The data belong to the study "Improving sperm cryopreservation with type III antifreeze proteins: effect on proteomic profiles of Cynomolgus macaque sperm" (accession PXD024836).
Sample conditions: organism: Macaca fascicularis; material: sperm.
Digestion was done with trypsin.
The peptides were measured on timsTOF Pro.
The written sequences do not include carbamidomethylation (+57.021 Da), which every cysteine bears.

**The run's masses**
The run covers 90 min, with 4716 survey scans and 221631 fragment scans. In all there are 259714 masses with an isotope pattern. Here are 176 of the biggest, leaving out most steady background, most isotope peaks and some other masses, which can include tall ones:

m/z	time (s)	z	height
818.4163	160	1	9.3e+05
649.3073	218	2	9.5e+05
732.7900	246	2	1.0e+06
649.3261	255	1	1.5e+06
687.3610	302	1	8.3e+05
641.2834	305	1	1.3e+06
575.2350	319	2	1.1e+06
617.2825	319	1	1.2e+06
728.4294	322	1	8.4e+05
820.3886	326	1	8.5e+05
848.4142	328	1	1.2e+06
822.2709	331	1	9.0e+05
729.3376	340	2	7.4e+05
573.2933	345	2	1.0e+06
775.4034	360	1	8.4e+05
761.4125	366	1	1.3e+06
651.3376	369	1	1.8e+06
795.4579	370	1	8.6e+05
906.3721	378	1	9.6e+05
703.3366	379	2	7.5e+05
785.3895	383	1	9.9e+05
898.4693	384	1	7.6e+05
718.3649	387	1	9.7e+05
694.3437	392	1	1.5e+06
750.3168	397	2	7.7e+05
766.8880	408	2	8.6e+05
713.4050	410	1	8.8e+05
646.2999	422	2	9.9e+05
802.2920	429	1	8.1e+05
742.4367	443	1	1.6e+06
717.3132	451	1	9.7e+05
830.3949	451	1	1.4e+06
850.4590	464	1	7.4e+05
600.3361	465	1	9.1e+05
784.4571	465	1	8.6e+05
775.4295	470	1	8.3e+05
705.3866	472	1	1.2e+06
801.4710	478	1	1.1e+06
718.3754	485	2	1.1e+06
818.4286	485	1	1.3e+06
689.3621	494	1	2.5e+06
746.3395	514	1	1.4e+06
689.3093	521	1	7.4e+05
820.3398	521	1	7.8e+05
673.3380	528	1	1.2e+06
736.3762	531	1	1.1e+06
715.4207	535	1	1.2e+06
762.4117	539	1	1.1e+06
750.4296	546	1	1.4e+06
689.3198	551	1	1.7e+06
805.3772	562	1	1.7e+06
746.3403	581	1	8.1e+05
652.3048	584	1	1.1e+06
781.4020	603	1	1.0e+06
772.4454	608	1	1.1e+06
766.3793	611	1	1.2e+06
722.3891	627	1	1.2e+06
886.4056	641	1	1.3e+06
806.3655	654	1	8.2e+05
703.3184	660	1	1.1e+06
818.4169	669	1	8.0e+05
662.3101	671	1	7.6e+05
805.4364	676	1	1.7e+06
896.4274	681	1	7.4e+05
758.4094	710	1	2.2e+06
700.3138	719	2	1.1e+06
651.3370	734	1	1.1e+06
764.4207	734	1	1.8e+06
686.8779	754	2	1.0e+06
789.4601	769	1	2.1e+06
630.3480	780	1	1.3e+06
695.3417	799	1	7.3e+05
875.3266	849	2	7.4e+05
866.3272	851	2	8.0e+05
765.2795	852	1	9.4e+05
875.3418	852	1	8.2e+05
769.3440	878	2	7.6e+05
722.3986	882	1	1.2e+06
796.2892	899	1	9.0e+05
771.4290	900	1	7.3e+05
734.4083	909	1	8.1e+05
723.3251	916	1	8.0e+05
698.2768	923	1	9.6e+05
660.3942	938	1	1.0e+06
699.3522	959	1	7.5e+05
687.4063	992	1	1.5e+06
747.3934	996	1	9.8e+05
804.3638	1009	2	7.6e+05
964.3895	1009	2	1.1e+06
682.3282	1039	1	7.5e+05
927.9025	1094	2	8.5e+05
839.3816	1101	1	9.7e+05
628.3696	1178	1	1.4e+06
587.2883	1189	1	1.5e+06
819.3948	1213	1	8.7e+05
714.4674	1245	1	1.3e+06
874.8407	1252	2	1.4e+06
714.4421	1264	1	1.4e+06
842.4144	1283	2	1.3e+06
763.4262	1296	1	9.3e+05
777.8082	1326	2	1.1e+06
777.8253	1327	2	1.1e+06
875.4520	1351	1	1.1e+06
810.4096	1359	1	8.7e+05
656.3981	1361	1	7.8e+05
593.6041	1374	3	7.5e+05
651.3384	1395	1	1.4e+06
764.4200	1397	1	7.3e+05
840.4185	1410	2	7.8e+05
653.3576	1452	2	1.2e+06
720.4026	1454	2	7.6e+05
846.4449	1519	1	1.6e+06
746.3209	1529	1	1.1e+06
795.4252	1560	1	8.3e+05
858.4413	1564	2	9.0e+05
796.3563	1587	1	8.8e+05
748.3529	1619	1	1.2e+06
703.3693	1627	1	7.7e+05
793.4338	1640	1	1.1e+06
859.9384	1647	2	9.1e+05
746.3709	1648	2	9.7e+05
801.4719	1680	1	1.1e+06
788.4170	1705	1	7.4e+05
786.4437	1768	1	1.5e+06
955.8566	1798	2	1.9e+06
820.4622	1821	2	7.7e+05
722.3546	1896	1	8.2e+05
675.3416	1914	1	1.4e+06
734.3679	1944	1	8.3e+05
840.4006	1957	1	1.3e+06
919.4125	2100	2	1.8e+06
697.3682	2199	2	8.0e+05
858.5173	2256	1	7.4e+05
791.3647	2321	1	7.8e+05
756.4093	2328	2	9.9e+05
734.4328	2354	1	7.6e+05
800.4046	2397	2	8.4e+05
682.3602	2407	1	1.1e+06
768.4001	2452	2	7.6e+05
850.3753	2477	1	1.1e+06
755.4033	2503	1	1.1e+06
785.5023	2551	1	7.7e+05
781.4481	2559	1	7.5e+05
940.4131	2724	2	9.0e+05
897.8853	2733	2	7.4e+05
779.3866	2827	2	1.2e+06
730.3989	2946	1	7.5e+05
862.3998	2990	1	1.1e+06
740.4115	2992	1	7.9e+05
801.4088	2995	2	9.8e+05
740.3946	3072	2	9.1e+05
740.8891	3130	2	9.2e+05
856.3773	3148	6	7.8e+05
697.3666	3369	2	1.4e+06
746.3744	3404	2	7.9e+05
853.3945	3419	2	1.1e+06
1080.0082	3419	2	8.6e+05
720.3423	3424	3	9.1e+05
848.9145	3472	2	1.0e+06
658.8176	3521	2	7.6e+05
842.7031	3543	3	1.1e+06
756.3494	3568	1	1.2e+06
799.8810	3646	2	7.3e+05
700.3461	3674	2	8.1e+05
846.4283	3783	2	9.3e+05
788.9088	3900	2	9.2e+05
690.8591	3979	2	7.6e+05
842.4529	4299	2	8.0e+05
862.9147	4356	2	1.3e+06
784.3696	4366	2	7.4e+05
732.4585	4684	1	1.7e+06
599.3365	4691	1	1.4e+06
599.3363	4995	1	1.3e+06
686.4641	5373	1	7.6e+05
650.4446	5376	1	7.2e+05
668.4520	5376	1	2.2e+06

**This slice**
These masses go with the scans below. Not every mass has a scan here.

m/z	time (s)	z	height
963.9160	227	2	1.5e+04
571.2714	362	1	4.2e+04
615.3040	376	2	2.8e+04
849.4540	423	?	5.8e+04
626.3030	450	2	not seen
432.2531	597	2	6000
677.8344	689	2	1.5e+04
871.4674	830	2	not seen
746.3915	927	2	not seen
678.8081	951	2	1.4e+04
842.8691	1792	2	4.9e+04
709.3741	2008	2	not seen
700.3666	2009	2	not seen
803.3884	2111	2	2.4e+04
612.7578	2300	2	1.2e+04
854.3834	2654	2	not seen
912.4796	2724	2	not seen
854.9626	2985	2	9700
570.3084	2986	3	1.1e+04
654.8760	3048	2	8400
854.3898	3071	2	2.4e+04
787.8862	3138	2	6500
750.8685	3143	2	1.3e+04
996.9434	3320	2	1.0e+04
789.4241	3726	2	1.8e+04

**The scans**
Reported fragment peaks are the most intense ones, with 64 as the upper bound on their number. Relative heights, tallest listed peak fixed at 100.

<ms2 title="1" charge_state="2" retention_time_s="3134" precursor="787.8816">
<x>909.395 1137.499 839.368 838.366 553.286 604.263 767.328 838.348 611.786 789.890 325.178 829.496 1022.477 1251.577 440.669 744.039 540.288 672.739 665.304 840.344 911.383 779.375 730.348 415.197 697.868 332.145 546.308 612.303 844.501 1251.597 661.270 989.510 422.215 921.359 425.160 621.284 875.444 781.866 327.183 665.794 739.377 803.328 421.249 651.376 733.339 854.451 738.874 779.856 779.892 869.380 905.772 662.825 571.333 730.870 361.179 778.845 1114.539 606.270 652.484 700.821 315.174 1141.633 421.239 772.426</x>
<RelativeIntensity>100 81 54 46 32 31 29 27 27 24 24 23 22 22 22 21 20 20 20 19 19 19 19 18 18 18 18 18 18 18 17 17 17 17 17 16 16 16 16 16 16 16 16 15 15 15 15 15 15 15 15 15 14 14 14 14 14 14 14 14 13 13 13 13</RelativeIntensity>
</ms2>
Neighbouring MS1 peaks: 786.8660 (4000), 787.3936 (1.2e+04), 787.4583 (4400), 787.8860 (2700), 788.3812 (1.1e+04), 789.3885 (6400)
Sequence: NPLLDLAAYDQEGR
Probability: 99%
Runners-up: none
Fragment ions:
- 909.395: y(8)+
- 1137.499: y(10)+
- 838.366: y(7)+
- 553.286: b(5)+
- 604.263: y(5)+
- 767.328: y(6)+
- 325.178: b(3)+
- 1022.477: y(9)+
- 779.375: parent-NH3++
- 421.249: b(4)-NH3+
- 730.870: y(13)++
- 361.179: y(3)+

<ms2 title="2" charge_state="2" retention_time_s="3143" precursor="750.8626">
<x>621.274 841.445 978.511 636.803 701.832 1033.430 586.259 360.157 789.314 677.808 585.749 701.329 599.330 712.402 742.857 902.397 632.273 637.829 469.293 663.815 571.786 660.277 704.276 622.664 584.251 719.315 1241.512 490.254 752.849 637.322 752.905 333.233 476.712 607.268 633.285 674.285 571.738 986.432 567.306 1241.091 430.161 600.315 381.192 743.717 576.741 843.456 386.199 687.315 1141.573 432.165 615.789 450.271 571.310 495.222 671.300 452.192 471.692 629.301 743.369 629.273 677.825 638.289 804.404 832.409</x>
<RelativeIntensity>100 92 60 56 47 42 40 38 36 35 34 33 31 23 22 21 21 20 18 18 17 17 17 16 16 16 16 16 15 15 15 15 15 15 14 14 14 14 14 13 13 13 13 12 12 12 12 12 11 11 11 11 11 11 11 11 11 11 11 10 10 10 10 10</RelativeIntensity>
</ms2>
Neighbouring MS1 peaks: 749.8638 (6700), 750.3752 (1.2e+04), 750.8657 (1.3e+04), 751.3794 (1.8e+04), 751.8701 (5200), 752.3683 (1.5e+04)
Sequence: VEMYHEIMHALK
Probability: 99%
Runners-up: none
Fragment ions:
- 621.274: b(10)++
- 841.445: y(7)+
- 978.511: y(8)+
- 636.803: y(10)++
- 701.832: y(11)++ iso1
- 1033.430: b(8)+
- 360.157: b(3)+
- 789.314: b(6)+
- 585.749: b(9)++
- 701.329: y(11)++
- 599.330: y(5)+
- 712.402: y(6)+
- 902.397: b(7)+
- 660.277: b(5)+
- 1241.512: b(10)+
- 576.741: b(9)-H2O++
- 1141.573: y(9)+
- 432.165: internal-MYH
- 677.825: b(11)++

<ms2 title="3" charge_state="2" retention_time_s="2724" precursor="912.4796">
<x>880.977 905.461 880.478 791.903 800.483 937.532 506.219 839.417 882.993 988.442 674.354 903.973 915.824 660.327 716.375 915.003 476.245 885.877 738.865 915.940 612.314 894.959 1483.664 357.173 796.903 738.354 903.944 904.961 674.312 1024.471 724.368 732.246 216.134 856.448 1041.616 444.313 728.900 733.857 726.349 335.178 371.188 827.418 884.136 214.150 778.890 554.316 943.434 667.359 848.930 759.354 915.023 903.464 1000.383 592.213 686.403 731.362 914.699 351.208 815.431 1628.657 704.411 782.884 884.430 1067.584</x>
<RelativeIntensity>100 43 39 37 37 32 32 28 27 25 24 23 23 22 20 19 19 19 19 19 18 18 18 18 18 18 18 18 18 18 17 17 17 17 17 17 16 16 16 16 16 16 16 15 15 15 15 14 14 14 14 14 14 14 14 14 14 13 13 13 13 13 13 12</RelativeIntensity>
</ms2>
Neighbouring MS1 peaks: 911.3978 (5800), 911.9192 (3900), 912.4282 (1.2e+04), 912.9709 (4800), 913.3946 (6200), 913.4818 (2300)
Sequence: LQEM(+15.99)QIQHPTASLIAK
Probability: 45%
Runners-up: none
Fragment ions:
- 880.478: parent-CH4SO++
- 791.903: y(14)++
- 800.483: y(8)+
- 937.532: y(9)+
- 839.417: b(15)++
- 903.973: parent-NH3++
- 738.354: b(13)-H2O++
- 1024.471: b(8)+
- 444.313: y(4)+
- 371.188: b(3)+
- 214.150: a(2)+
- 759.354: b(6)+
- 903.464: parent-H2O++
- 686.403: y(7)-NH3+
- 731.362: a(6)+

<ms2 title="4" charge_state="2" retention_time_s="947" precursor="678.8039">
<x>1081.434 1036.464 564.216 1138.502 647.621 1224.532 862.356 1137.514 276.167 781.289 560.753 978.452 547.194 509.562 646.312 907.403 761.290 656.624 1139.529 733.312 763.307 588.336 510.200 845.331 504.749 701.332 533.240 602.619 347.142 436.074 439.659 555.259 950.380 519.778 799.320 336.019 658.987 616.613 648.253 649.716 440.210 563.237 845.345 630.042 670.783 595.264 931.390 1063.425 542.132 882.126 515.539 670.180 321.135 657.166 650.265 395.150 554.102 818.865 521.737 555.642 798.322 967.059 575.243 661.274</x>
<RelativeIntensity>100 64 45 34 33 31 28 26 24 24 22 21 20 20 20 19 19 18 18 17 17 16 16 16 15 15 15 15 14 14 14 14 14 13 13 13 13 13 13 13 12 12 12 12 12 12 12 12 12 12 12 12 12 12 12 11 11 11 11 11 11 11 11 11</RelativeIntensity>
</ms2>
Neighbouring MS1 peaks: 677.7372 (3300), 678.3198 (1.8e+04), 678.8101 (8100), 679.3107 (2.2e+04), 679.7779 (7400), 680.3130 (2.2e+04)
Sequence: FKPGESFGGETSN
Probability: 99%
Runners-up: none
Fragment ions:
- 1081.434: y(11)+
- 1036.464: b(10)+
- 564.216: y(6)+
- 1224.532: b(12)+
- 1137.514: b(11)+
- 276.167: b(2)+
- 781.289: y(8)-NH3+
- 560.753: b(11)-NH3++
- 547.194: y(6)-NH3+
- 646.312: b(6)+
- 907.403: b(9)+
- 1063.425: y(11)-H2O+
- 321.135: y(3)+
- 798.322: y(8)+
- 575.243: internal-PGESFG

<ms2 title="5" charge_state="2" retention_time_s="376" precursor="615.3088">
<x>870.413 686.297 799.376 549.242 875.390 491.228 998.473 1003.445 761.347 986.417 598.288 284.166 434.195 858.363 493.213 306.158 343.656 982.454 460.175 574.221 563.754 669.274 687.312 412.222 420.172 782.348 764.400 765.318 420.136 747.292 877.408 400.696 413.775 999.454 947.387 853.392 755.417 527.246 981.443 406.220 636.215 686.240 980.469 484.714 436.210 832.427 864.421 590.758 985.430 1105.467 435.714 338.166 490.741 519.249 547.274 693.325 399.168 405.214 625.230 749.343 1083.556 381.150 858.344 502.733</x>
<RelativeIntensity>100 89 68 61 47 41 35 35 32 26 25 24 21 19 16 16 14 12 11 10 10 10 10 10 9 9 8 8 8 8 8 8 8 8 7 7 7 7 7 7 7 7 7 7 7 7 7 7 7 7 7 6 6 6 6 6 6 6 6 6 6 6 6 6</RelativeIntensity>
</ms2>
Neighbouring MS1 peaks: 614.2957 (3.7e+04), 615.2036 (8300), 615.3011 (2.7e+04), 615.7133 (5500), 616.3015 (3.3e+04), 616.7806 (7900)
Sequence: LIQNYADQHK
Probability: 99%
Runners-up: none
Fragment ions:
- 875.390: y(7)+
- 1003.445: y(8)+
- 761.347: y(6)+
- 986.417: y(8)-NH3+
- 598.288: y(5)+
- 284.166: y(2)+
- 858.363: y(7)-NH3+
- 412.222: y(3)+
- 527.246: y(4)+
- 985.430: y(8)-H2O+
- 519.249: internal-IQNY

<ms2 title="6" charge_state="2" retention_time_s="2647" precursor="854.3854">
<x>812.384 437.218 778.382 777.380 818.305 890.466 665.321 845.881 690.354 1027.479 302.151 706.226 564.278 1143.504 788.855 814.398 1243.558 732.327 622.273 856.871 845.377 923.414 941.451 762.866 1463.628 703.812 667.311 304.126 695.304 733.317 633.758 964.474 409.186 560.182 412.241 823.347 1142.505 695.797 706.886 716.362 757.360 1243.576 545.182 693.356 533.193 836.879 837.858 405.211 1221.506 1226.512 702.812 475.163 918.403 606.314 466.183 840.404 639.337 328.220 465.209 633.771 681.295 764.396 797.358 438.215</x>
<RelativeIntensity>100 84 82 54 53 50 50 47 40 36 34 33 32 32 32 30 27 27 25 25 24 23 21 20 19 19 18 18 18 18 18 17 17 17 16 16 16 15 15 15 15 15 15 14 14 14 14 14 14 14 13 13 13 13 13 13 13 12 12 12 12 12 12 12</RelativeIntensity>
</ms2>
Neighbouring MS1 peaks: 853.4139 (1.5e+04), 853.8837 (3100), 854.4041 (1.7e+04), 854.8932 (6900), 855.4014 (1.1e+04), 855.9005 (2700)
Sequence: MLGYTDSQFTELM(+15.99)R
Probability: 99%
Runners-up: none
Fragment ions:
- 812.384: y(6)+
- 437.218: a(4)+
- 665.321: y(5)+
- 845.881: parent-NH3++
- 1027.479: y(8)+
- 302.151: b(3)+
- 564.278: y(4)+
- 788.855: y(13)++
- 1243.558: y(10)+
- 732.327: y(12)++
- 622.273: y(10)++
- 845.377: parent-H2O++
- 923.414: y(7)-NH3+
- 1463.628: y(12)+
- 703.812: y(11)++
- 695.304: y(11)-NH3++
- 1142.505: y(9)+
- 1226.512: y(10)-NH3+
- 465.209: b(4)+
- 681.295: b(6)+

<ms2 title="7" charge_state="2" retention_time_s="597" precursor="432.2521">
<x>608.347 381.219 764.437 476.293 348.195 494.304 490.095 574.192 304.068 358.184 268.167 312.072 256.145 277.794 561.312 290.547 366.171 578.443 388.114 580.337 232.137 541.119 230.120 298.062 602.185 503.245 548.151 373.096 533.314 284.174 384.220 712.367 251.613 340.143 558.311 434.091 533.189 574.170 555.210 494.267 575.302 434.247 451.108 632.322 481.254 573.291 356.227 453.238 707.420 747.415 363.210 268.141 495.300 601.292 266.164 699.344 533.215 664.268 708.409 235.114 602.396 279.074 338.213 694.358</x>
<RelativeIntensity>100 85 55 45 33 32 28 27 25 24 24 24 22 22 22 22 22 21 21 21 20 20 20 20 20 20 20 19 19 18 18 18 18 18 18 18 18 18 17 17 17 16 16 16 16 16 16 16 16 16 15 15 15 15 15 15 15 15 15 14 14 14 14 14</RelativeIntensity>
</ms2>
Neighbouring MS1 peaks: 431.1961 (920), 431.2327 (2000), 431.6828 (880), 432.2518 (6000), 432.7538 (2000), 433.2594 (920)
Sequence: VGVNLPHK
Probability: 99%
Runners-up: none
Fragment ions:
- 608.347: y(5)+
- 381.219: y(3)+
- 764.437: y(7)+
- 476.293: y(4)-H2O+
- 494.304: y(4)+
- 580.337: b(6)+
- 284.174: y(2)+
- 384.220: internal-GVNL
- 707.420: y(6)+
- 747.415: y(7)-NH3+
- 363.210: y(3)-H2O+

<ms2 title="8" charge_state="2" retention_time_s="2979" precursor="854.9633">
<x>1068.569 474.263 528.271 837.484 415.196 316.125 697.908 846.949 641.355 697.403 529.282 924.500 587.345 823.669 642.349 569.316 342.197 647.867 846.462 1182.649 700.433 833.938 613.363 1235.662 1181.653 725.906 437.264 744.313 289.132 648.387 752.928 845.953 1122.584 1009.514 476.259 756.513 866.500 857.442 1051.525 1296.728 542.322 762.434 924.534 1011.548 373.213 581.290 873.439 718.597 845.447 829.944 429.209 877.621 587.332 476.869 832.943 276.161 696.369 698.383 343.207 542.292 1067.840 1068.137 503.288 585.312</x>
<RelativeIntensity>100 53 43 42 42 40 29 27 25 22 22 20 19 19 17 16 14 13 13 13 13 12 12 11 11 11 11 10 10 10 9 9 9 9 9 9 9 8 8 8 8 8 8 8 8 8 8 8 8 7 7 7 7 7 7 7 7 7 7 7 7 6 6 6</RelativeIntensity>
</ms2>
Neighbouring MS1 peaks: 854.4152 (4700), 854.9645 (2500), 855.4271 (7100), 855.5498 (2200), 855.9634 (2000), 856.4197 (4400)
Sequence: WEVLIGSSHILTPTR
Probability: 99%
Runners-up: none
Fragment ions:
- 1068.569: y(10)+
- 474.263: y(4)+
- 528.271: b(4)+
- 837.484: y(7)+
- 415.196: b(3)+
- 316.125: b(2)+
- 697.908: y(13)++ iso1
- 641.355: b(5)+
- 697.403: y(13)++
- 587.345: y(5)+
- 342.197: internal-EVL
- 647.867: y(12)++
- 846.462: parent-NH3++
- 1182.649: y(11)+ iso1
- 700.433: y(6)+
- 613.363: a(5)+
- 1235.662: b(11)+
- 1181.653: y(11)+
- 752.928: y(14)-H2O++
- 845.953: parent-H2O++
- 1122.584: b(10)+
- 1009.514: b(9)+
- 1051.525: y(10)-NH3+
- 924.534: y(8)+
- 1011.548: y(9)+
- 373.213: y(3)+
- 276.161: y(2)+
- 698.383: b(6)+

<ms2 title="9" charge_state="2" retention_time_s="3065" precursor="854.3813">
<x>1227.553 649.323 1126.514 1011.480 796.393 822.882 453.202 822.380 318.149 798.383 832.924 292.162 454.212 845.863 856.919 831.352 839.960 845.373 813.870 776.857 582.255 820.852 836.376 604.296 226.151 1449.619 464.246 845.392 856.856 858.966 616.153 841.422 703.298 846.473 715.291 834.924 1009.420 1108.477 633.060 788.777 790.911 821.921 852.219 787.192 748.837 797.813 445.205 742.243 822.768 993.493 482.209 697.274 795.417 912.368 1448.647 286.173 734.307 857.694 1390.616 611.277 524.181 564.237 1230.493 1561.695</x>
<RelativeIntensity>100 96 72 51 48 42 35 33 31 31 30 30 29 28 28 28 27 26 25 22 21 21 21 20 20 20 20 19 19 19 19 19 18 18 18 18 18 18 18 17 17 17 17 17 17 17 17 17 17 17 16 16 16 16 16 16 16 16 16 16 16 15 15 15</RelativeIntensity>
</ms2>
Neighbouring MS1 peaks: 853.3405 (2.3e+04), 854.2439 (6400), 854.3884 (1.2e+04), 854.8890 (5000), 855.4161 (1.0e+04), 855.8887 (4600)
Sequence: M(+15.99)LGYTDSQFTELMR
Probability: 80%
Runners-up: none
Fragment ions:
- 1227.553: y(10)+
- 649.323: y(5)+
- 1126.514: y(9)+
- 1011.480: y(8)+
- 796.393: y(6)+
- 822.882: parent-CH4SO++ iso1
- 822.380: parent-CH4SO++
- 318.149: b(3)+
- 454.212: y(7)-NH3++
- 845.863: parent-NH3++
- 582.255: b(5)+
- 845.392: parent-H2O++
- 1108.477: y(9)-H2O+
- 697.274: b(6)+
- 912.368: b(8)+
- 1390.616: y(11)+
- 564.237: b(5)-H2O+

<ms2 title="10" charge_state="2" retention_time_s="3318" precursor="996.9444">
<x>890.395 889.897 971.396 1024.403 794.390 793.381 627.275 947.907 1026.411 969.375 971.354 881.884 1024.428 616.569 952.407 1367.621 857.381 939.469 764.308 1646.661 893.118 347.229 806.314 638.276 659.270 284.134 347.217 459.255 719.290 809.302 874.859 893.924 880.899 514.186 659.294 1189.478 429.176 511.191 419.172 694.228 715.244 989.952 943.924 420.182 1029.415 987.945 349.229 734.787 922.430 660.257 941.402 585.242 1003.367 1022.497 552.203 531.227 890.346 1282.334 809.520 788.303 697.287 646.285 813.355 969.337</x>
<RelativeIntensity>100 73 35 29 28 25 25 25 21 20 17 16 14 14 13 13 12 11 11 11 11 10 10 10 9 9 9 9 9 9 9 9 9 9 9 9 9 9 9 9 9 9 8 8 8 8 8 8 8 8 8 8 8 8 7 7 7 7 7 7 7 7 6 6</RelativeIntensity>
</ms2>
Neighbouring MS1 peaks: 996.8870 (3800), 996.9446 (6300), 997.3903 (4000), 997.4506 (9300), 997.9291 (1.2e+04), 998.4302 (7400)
Sequence: VDPWESEQTQWMETVK
Probability: 90%
Runners-up: none
Fragment ions:
- 890.395: y(14)++ iso1
- 889.897: y(14)++
- 971.396: b(8)+
- 793.381: y(6)+
- 627.275: b(5)+
- 1646.661: b(13)+
- 347.229: y(3)+
- 880.899: y(14)-H2O++
- 987.945: parent-H2O++
- 1022.497: y(8)+

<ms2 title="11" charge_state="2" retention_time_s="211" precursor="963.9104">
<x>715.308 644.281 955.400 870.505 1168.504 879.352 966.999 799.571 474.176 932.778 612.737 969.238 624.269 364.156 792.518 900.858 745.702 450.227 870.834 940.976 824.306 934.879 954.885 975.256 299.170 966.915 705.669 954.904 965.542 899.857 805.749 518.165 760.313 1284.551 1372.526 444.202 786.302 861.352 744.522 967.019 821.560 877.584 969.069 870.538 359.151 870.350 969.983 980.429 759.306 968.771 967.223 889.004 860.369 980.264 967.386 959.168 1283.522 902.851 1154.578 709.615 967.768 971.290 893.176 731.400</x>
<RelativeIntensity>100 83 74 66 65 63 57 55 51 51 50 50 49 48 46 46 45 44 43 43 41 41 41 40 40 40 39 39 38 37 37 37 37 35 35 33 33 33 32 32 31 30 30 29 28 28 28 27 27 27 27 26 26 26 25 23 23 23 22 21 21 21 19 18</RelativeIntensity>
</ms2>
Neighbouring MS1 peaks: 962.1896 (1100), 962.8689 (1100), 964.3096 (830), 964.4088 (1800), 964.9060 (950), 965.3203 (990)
Sequence: AVQETDDTSHQEAACHK
Probability: 70%
Runners-up: none
Fragment ions:
- 715.308: y(6)+
- 644.281: b(6)+
- 955.400: parent-NH3++
- 1168.504: y(10)+
- 474.176: internal-QETD
- 299.170: b(3)+
- 954.904: parent-H2O++
- 444.202: y(3)+
- 359.151: internal-QET
- 870.350: y(15)-NH3++
- 980.429: y(8)+
- 759.306: b(7)+
- 860.369: b(8)+
- 1283.522: y(11)+

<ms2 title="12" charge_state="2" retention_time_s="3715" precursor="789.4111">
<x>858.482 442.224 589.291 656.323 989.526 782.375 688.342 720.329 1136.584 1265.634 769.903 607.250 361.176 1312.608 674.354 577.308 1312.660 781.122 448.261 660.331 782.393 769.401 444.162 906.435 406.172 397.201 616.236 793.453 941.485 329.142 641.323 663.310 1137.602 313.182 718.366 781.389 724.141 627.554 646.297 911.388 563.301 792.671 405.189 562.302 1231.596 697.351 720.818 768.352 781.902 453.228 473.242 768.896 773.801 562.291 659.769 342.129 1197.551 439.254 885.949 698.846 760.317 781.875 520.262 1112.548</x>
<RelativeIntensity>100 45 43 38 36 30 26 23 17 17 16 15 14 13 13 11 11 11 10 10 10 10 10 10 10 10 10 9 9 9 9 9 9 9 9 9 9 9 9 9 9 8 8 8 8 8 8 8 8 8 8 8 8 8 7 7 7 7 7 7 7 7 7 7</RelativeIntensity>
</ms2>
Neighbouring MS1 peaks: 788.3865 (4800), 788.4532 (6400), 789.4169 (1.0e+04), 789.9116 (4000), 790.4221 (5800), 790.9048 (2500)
Sequence: AIQEFMPALETLSK
Probability: 99%
Runners-up: none
Fragment ions:
- 858.482: y(8)+
- 442.224: b(4)+
- 589.291: b(5)+
- 989.526: y(9)+
- 688.342: y(12)-H2O++
- 720.329: b(6)+
- 1136.584: y(10)+
- 1265.634: y(11)+
- 577.308: y(5)+
- 313.182: b(3)+
- 1231.596: b(11)+
- 697.351: y(12)++
- 1112.548: b(10)-H2O+

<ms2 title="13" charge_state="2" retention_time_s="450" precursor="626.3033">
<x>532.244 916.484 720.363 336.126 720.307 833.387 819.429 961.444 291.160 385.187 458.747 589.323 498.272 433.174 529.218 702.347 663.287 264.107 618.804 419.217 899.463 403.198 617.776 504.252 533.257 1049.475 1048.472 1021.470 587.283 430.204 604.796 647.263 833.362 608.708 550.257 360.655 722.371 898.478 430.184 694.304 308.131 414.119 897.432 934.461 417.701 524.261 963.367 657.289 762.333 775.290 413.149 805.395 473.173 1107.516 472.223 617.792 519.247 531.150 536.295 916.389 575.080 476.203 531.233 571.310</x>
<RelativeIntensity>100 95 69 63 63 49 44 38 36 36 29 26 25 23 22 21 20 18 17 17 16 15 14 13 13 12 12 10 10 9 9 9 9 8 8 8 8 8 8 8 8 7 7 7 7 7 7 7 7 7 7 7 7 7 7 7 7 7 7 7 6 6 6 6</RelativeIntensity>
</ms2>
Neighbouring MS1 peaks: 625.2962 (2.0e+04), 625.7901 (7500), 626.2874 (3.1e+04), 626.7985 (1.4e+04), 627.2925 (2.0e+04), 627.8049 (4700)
Sequence: T(-18.01)DHPVMGIQSGK
Probability: 50%
Runners-up: TD(-18.01)HPVMGIQSGK, probability 35%
Localization is not certain.
Fragment ions (top candidate):
- 532.244: b(5)+
- 916.484: y(9)+
- 720.363: y(7)+
- 336.126: b(3)+
- 720.307: b(7)+
- 833.387: b(8)+
- 819.429: y(8)+
- 961.444: b(9)+
- 291.160: y(3)+
- 385.187: internal-PVMG
- 458.747: y(9)++
- 589.323: y(6)+
- 498.272: internal-PVMGI
- 433.174: b(4)+
- 702.347: y(7)-H2O+
- 663.287: b(6)+
- 419.217: y(4)+
- 899.463: y(9)-NH3+
- 504.252: a(5)+
- 1049.475: b(10)+ iso1
- 1048.472: b(10)+
- 430.204: internal-MGIQ
- 360.655: b(7)++
- 898.478: y(9)-H2O+
- 308.131: a(3)+
- 805.395: a(8)+
- 472.223: b(9)-H2O++
- 617.792: parent-NH3++
- 571.310: y(6)-H2O+

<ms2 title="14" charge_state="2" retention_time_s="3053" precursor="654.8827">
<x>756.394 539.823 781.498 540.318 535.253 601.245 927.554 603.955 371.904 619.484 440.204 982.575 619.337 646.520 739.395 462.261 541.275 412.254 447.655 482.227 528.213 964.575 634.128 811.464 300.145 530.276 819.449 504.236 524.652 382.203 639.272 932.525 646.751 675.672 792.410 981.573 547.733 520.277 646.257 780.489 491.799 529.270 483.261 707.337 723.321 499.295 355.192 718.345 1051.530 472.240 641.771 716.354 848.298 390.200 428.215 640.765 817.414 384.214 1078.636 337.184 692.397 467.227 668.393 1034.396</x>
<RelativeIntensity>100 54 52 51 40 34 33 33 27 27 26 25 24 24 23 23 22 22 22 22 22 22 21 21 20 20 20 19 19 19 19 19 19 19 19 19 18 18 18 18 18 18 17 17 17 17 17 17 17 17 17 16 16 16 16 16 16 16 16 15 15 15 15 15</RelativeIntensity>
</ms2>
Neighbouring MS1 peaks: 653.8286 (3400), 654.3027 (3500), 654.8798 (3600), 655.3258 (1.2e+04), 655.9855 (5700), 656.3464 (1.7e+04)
Sequence: not identified

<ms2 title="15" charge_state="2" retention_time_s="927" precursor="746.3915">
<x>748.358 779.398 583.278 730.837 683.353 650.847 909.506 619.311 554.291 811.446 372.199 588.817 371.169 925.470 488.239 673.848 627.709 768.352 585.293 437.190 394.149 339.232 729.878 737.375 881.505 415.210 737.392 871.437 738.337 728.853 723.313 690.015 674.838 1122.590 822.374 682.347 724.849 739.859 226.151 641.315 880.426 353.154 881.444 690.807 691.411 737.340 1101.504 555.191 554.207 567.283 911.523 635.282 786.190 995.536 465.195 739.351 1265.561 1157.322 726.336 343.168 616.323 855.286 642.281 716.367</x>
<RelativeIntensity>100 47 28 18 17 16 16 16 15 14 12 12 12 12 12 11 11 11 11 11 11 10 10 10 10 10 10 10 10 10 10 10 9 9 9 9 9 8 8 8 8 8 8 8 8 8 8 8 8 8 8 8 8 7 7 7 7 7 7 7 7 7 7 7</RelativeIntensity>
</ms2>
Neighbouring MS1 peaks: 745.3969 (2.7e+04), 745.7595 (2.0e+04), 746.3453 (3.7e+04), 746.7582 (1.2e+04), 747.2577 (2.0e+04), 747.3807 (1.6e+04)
Sequence: KPSWLTPVPDSHK
Probability: 85%
Runners-up: none
Fragment ions:
- 779.398: y(7)+
- 583.278: y(5)+
- 909.506: b(8)+
- 737.392: parent-H2O++
- 682.347: y(6)+
- 226.151: b(2)+
- 880.426: y(8)+

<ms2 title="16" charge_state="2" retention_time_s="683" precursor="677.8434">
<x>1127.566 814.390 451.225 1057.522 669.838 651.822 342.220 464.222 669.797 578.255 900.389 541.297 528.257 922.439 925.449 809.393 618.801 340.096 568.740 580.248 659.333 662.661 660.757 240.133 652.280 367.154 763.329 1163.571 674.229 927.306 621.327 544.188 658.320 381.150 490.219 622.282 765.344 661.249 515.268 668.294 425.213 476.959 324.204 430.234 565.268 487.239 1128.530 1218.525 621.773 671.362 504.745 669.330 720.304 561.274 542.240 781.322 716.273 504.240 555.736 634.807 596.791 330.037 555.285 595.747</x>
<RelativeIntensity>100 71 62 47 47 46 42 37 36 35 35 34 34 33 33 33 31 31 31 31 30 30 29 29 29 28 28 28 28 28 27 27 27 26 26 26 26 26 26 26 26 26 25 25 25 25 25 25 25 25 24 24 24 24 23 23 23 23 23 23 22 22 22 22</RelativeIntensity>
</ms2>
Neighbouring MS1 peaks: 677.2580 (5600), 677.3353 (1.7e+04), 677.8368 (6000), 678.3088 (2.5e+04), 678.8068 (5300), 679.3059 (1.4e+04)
Sequence: NLALEHQDSLSK
Probability: 85%
Runners-up: none
Fragment ions:
- 1127.566: y(10)+
- 814.390: y(7)+
- 541.297: b(5)+
- 925.449: y(8)-H2O+
- 659.333: y(6)-H2O+
- 504.745: b(9)++
- 669.330: parent-NH3++
- 561.274: b(10)++
- 555.285: y(10)-H2O++

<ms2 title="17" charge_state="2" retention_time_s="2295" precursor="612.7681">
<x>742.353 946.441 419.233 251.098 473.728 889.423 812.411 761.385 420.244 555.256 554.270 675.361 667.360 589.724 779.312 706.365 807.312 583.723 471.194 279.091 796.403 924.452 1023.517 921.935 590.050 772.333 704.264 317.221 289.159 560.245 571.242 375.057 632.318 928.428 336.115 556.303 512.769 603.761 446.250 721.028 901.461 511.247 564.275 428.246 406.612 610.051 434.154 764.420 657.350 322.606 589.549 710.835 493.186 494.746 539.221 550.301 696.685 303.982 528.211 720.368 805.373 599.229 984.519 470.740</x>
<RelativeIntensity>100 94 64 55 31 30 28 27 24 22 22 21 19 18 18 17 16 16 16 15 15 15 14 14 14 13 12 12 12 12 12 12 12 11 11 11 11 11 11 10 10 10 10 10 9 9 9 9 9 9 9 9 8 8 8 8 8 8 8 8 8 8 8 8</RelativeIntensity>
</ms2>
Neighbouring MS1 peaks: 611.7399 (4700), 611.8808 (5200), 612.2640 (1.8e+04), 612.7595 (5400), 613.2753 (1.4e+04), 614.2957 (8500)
Sequence: DYGFEGHPFR
Probability: 99%
Runners-up: none
Fragment ions:
- 742.353: y(6)+
- 946.441: y(8)+
- 419.233: y(3)+
- 251.098: a(2)+
- 473.728: y(8)++
- 889.423: y(7)+
- 555.256: y(9)++
- 471.194: internal-FEGH
- 279.091: b(2)+
- 928.428: y(8)-H2O+
- 336.115: b(3)+
- 603.761: parent-H2O++

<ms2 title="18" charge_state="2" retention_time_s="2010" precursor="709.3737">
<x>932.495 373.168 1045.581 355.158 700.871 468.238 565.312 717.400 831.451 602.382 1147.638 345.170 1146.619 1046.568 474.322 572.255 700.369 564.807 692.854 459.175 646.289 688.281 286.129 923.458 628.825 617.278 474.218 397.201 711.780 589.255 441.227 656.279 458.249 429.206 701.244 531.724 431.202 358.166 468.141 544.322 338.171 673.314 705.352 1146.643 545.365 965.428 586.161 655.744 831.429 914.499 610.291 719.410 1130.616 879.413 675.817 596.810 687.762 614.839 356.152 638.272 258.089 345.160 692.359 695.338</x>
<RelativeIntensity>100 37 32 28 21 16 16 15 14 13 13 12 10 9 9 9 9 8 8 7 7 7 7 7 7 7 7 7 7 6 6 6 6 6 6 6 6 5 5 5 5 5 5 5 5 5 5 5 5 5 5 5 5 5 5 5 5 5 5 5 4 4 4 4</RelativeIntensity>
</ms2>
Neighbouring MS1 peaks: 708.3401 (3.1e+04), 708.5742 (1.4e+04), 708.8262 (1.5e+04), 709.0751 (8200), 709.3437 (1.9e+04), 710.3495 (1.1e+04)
Sequence: GDVTITNDGATILK
Probability: 99%
Runners-up: none
Fragment ions:
- 932.495: y(9)+
- 373.168: b(4)+
- 1045.581: y(10)+
- 355.158: b(4)-H2O+
- 700.871: parent-NH3++
- 468.238: b(5)-H2O+
- 565.312: y(11)-NH3++
- 717.400: y(7)+
- 831.451: y(8)+
- 602.382: y(6)+
- 474.322: y(4)+
- 700.369: parent-H2O++
- 564.807: y(11)-H2O++
- 1146.643: y(11)+
- 545.365: y(5)+
- 914.499: y(9)-H2O+
- 614.839: y(12)-NH3++

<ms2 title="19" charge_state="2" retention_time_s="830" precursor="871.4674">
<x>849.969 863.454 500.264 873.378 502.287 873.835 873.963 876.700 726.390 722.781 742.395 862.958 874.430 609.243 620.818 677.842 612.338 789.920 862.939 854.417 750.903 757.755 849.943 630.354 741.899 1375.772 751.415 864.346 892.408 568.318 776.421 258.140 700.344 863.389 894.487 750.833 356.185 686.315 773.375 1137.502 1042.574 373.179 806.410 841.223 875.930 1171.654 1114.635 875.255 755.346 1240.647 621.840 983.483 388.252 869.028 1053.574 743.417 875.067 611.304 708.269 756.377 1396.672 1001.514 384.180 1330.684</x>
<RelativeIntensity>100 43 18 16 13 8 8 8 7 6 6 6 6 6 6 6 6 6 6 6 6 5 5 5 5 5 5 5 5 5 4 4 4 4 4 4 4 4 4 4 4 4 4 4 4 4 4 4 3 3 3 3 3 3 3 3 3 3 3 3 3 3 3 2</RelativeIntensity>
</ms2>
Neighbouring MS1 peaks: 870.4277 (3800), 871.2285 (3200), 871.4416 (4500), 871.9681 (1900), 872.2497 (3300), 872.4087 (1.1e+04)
Sequence: LEKEEAK(+43.01)QIQNLQK
Probability: 40%
Runners-up: none
Fragment ions:
- 500.264: b(4)+
- 502.287: y(4)+
- 742.395: y(12)-NH3++ iso1
- 862.958: parent-NH3++
- 620.818: b(10)++
- 677.842: b(11)++
- 789.920: b(13)-NH3++
- 854.417: b(7)-NH3+
- 630.354: y(5)+
- 741.899: y(12)-NH3++
- 258.140: y(2)-NH3+
- 700.344: b(6)+
- 1042.574: y(8)+
- 806.410: y(13)-NH3++
- 1240.647: b(10)+
- 621.840: y(10)++
- 388.252: y(3)+
- 611.304: b(5)-H2O+

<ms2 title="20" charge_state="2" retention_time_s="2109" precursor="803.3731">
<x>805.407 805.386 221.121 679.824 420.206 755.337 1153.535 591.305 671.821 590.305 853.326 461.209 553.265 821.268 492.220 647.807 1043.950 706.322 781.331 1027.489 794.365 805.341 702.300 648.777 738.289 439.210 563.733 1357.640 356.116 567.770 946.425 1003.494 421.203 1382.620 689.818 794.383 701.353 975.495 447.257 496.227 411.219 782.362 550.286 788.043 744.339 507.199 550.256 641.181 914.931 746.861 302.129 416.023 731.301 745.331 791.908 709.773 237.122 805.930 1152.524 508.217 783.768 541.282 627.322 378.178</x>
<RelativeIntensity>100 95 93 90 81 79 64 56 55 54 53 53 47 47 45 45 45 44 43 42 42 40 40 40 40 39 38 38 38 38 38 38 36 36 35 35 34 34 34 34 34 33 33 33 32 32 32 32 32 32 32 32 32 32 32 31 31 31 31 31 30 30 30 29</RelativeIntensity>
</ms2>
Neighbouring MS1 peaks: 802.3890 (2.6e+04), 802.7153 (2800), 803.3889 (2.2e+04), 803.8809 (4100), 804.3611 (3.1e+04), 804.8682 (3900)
Sequence: TFFGQGYSQGLGTDK
Probability: 80%
Runners-up: none
Fragment ions:
- 805.407: y(8)+
- 420.206: y(4)+
- 1153.535: y(11)+
- 590.305: y(6)+
- 1357.640: y(13)+
- 794.383: parent-H2O++
- 701.353: y(7)-NH3+
- 744.339: y(14)-NH3++
- 378.178: b(3)-H2O+

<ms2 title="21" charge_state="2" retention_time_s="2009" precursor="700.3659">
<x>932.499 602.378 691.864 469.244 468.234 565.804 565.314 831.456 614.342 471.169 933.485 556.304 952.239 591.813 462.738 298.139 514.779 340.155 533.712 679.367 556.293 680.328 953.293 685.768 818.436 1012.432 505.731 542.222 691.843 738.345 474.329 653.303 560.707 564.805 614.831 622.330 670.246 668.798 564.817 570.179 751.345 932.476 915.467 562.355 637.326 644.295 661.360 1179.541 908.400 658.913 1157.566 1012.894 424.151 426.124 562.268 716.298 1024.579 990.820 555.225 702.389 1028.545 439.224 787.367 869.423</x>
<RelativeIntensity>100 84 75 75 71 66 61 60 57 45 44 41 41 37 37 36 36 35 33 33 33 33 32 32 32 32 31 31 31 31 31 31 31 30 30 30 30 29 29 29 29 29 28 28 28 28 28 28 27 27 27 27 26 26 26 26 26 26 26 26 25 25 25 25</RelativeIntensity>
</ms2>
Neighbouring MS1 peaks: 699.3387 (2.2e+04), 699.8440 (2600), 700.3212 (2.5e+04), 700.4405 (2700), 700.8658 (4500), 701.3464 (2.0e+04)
Sequence: GDVT(-18.01)ITNDGATILK
Probability: 30%
Runners-up: GD(-18.01)VTITNDGATILK, probability 5%
Localization is not certain.
Fragment ions (top candidate):
- 932.499: y(9)+
- 602.378: y(6)+
- 691.864: parent-NH3++
- 831.456: y(8)+
- 614.342: y(12)++
- 556.304: y(11)-NH3++
- 298.139: internal-DVT(-18.01)
- 514.779: y(10)-NH3++
- 474.329: y(4)+
- 564.817: y(11)++
- 915.467: y(9)-NH3+
- 908.400: b(10)-H2O+
- 1028.545: y(10)-NH3+

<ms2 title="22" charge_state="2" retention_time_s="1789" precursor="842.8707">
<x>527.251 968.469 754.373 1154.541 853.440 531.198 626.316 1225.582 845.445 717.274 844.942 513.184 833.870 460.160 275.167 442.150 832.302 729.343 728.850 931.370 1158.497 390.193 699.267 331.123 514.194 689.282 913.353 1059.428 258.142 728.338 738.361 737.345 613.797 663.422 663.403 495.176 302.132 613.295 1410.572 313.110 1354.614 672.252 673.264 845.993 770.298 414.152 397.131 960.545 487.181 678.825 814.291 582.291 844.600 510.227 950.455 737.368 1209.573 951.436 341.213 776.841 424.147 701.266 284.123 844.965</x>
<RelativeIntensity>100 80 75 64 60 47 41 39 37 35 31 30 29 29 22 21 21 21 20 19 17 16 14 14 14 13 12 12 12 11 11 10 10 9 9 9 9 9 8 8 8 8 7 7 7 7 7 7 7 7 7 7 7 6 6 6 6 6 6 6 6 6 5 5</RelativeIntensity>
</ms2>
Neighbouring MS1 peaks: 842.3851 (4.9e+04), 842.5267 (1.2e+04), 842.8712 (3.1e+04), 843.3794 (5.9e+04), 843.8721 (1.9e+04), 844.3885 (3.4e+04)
Sequence: GGDTEAWDVQVHDQK
Probability: 99%
Runners-up: none
Fragment ions:
- 527.251: y(4)+
- 968.469: y(8)+
- 754.373: y(6)+
- 1154.541: y(9)+
- 853.440: y(7)+
- 531.198: b(6)+
- 626.316: y(5)+
- 1225.582: y(10)+
- 717.274: b(7)+
- 513.184: b(6)-H2O+
- 833.870: parent-H2O++
- 460.160: b(5)+
- 275.167: y(2)+
- 442.150: b(5)-H2O+
- 832.302: b(8)+
- 931.370: b(9)+
- 1158.497: b(11)+
- 390.193: y(3)+
- 699.267: b(7)-H2O+
- 331.123: b(4)+
- 689.282: a(7)+
- 913.353: b(9)-H2O+
- 1059.428: b(10)+
- 258.142: y(2)-NH3+
- 728.338: y(12)++
- 737.345: y(6)-NH3+
- 613.797: y(10)++ iso1
- 302.132: internal-TEA
- 613.295: y(10)++
- 1410.572: b(13)+
- 313.110: b(4)-H2O+
- 1354.614: y(11)+
- 814.291: b(8)-H2O+
- 510.227: y(4)-NH3+
- 950.455: y(8)-H2O+
- 951.436: y(8)-NH3+
- 776.841: y(13)-H2O++
- 284.123: internal-TEA-H2O

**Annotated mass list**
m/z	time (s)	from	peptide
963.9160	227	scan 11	AVQETDDTSHQEAACHK (uncertain)
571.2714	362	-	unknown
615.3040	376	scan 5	LIQNYADQHK
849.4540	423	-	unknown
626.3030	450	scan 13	T(-18.01)DHPVMGIQSGK (site uncertain)
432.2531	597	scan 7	VGVNLPHK
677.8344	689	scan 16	NLALEHQDSLSK
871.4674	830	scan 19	LEKEEAK(+43.01)QIQNLQK (only a guess)
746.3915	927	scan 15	KPSWLTPVPDSHK
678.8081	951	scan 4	FKPGESFGGETSN
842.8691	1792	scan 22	GGDTEAWDVQVHDQK
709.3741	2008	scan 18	GDVTITNDGATILK
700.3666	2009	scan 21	GDVT(-18.01)ITNDGATILK (only a guess)
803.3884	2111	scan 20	TFFGQGYSQGLGTDK (uncertain)
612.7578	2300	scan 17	DYGFEGHPFR
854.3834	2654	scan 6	MLGYTDSQFTELM(+15.99)R
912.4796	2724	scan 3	LQEM(+15.99)QIQHPTASLIAK (only a guess)
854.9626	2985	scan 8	WEVLIGSSHILTPTR
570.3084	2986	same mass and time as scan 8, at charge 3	WEVLIGSSHILTPTR
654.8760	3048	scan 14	unknown
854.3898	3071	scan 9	M(+15.99)LGYTDSQFTELMR (uncertain)
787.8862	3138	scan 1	NPLLDLAAYDQEGR
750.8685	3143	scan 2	VEMYHEIMHALK
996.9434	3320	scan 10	VDPWESEQTQWMETVK
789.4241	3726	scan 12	AIQEFMPALETLSK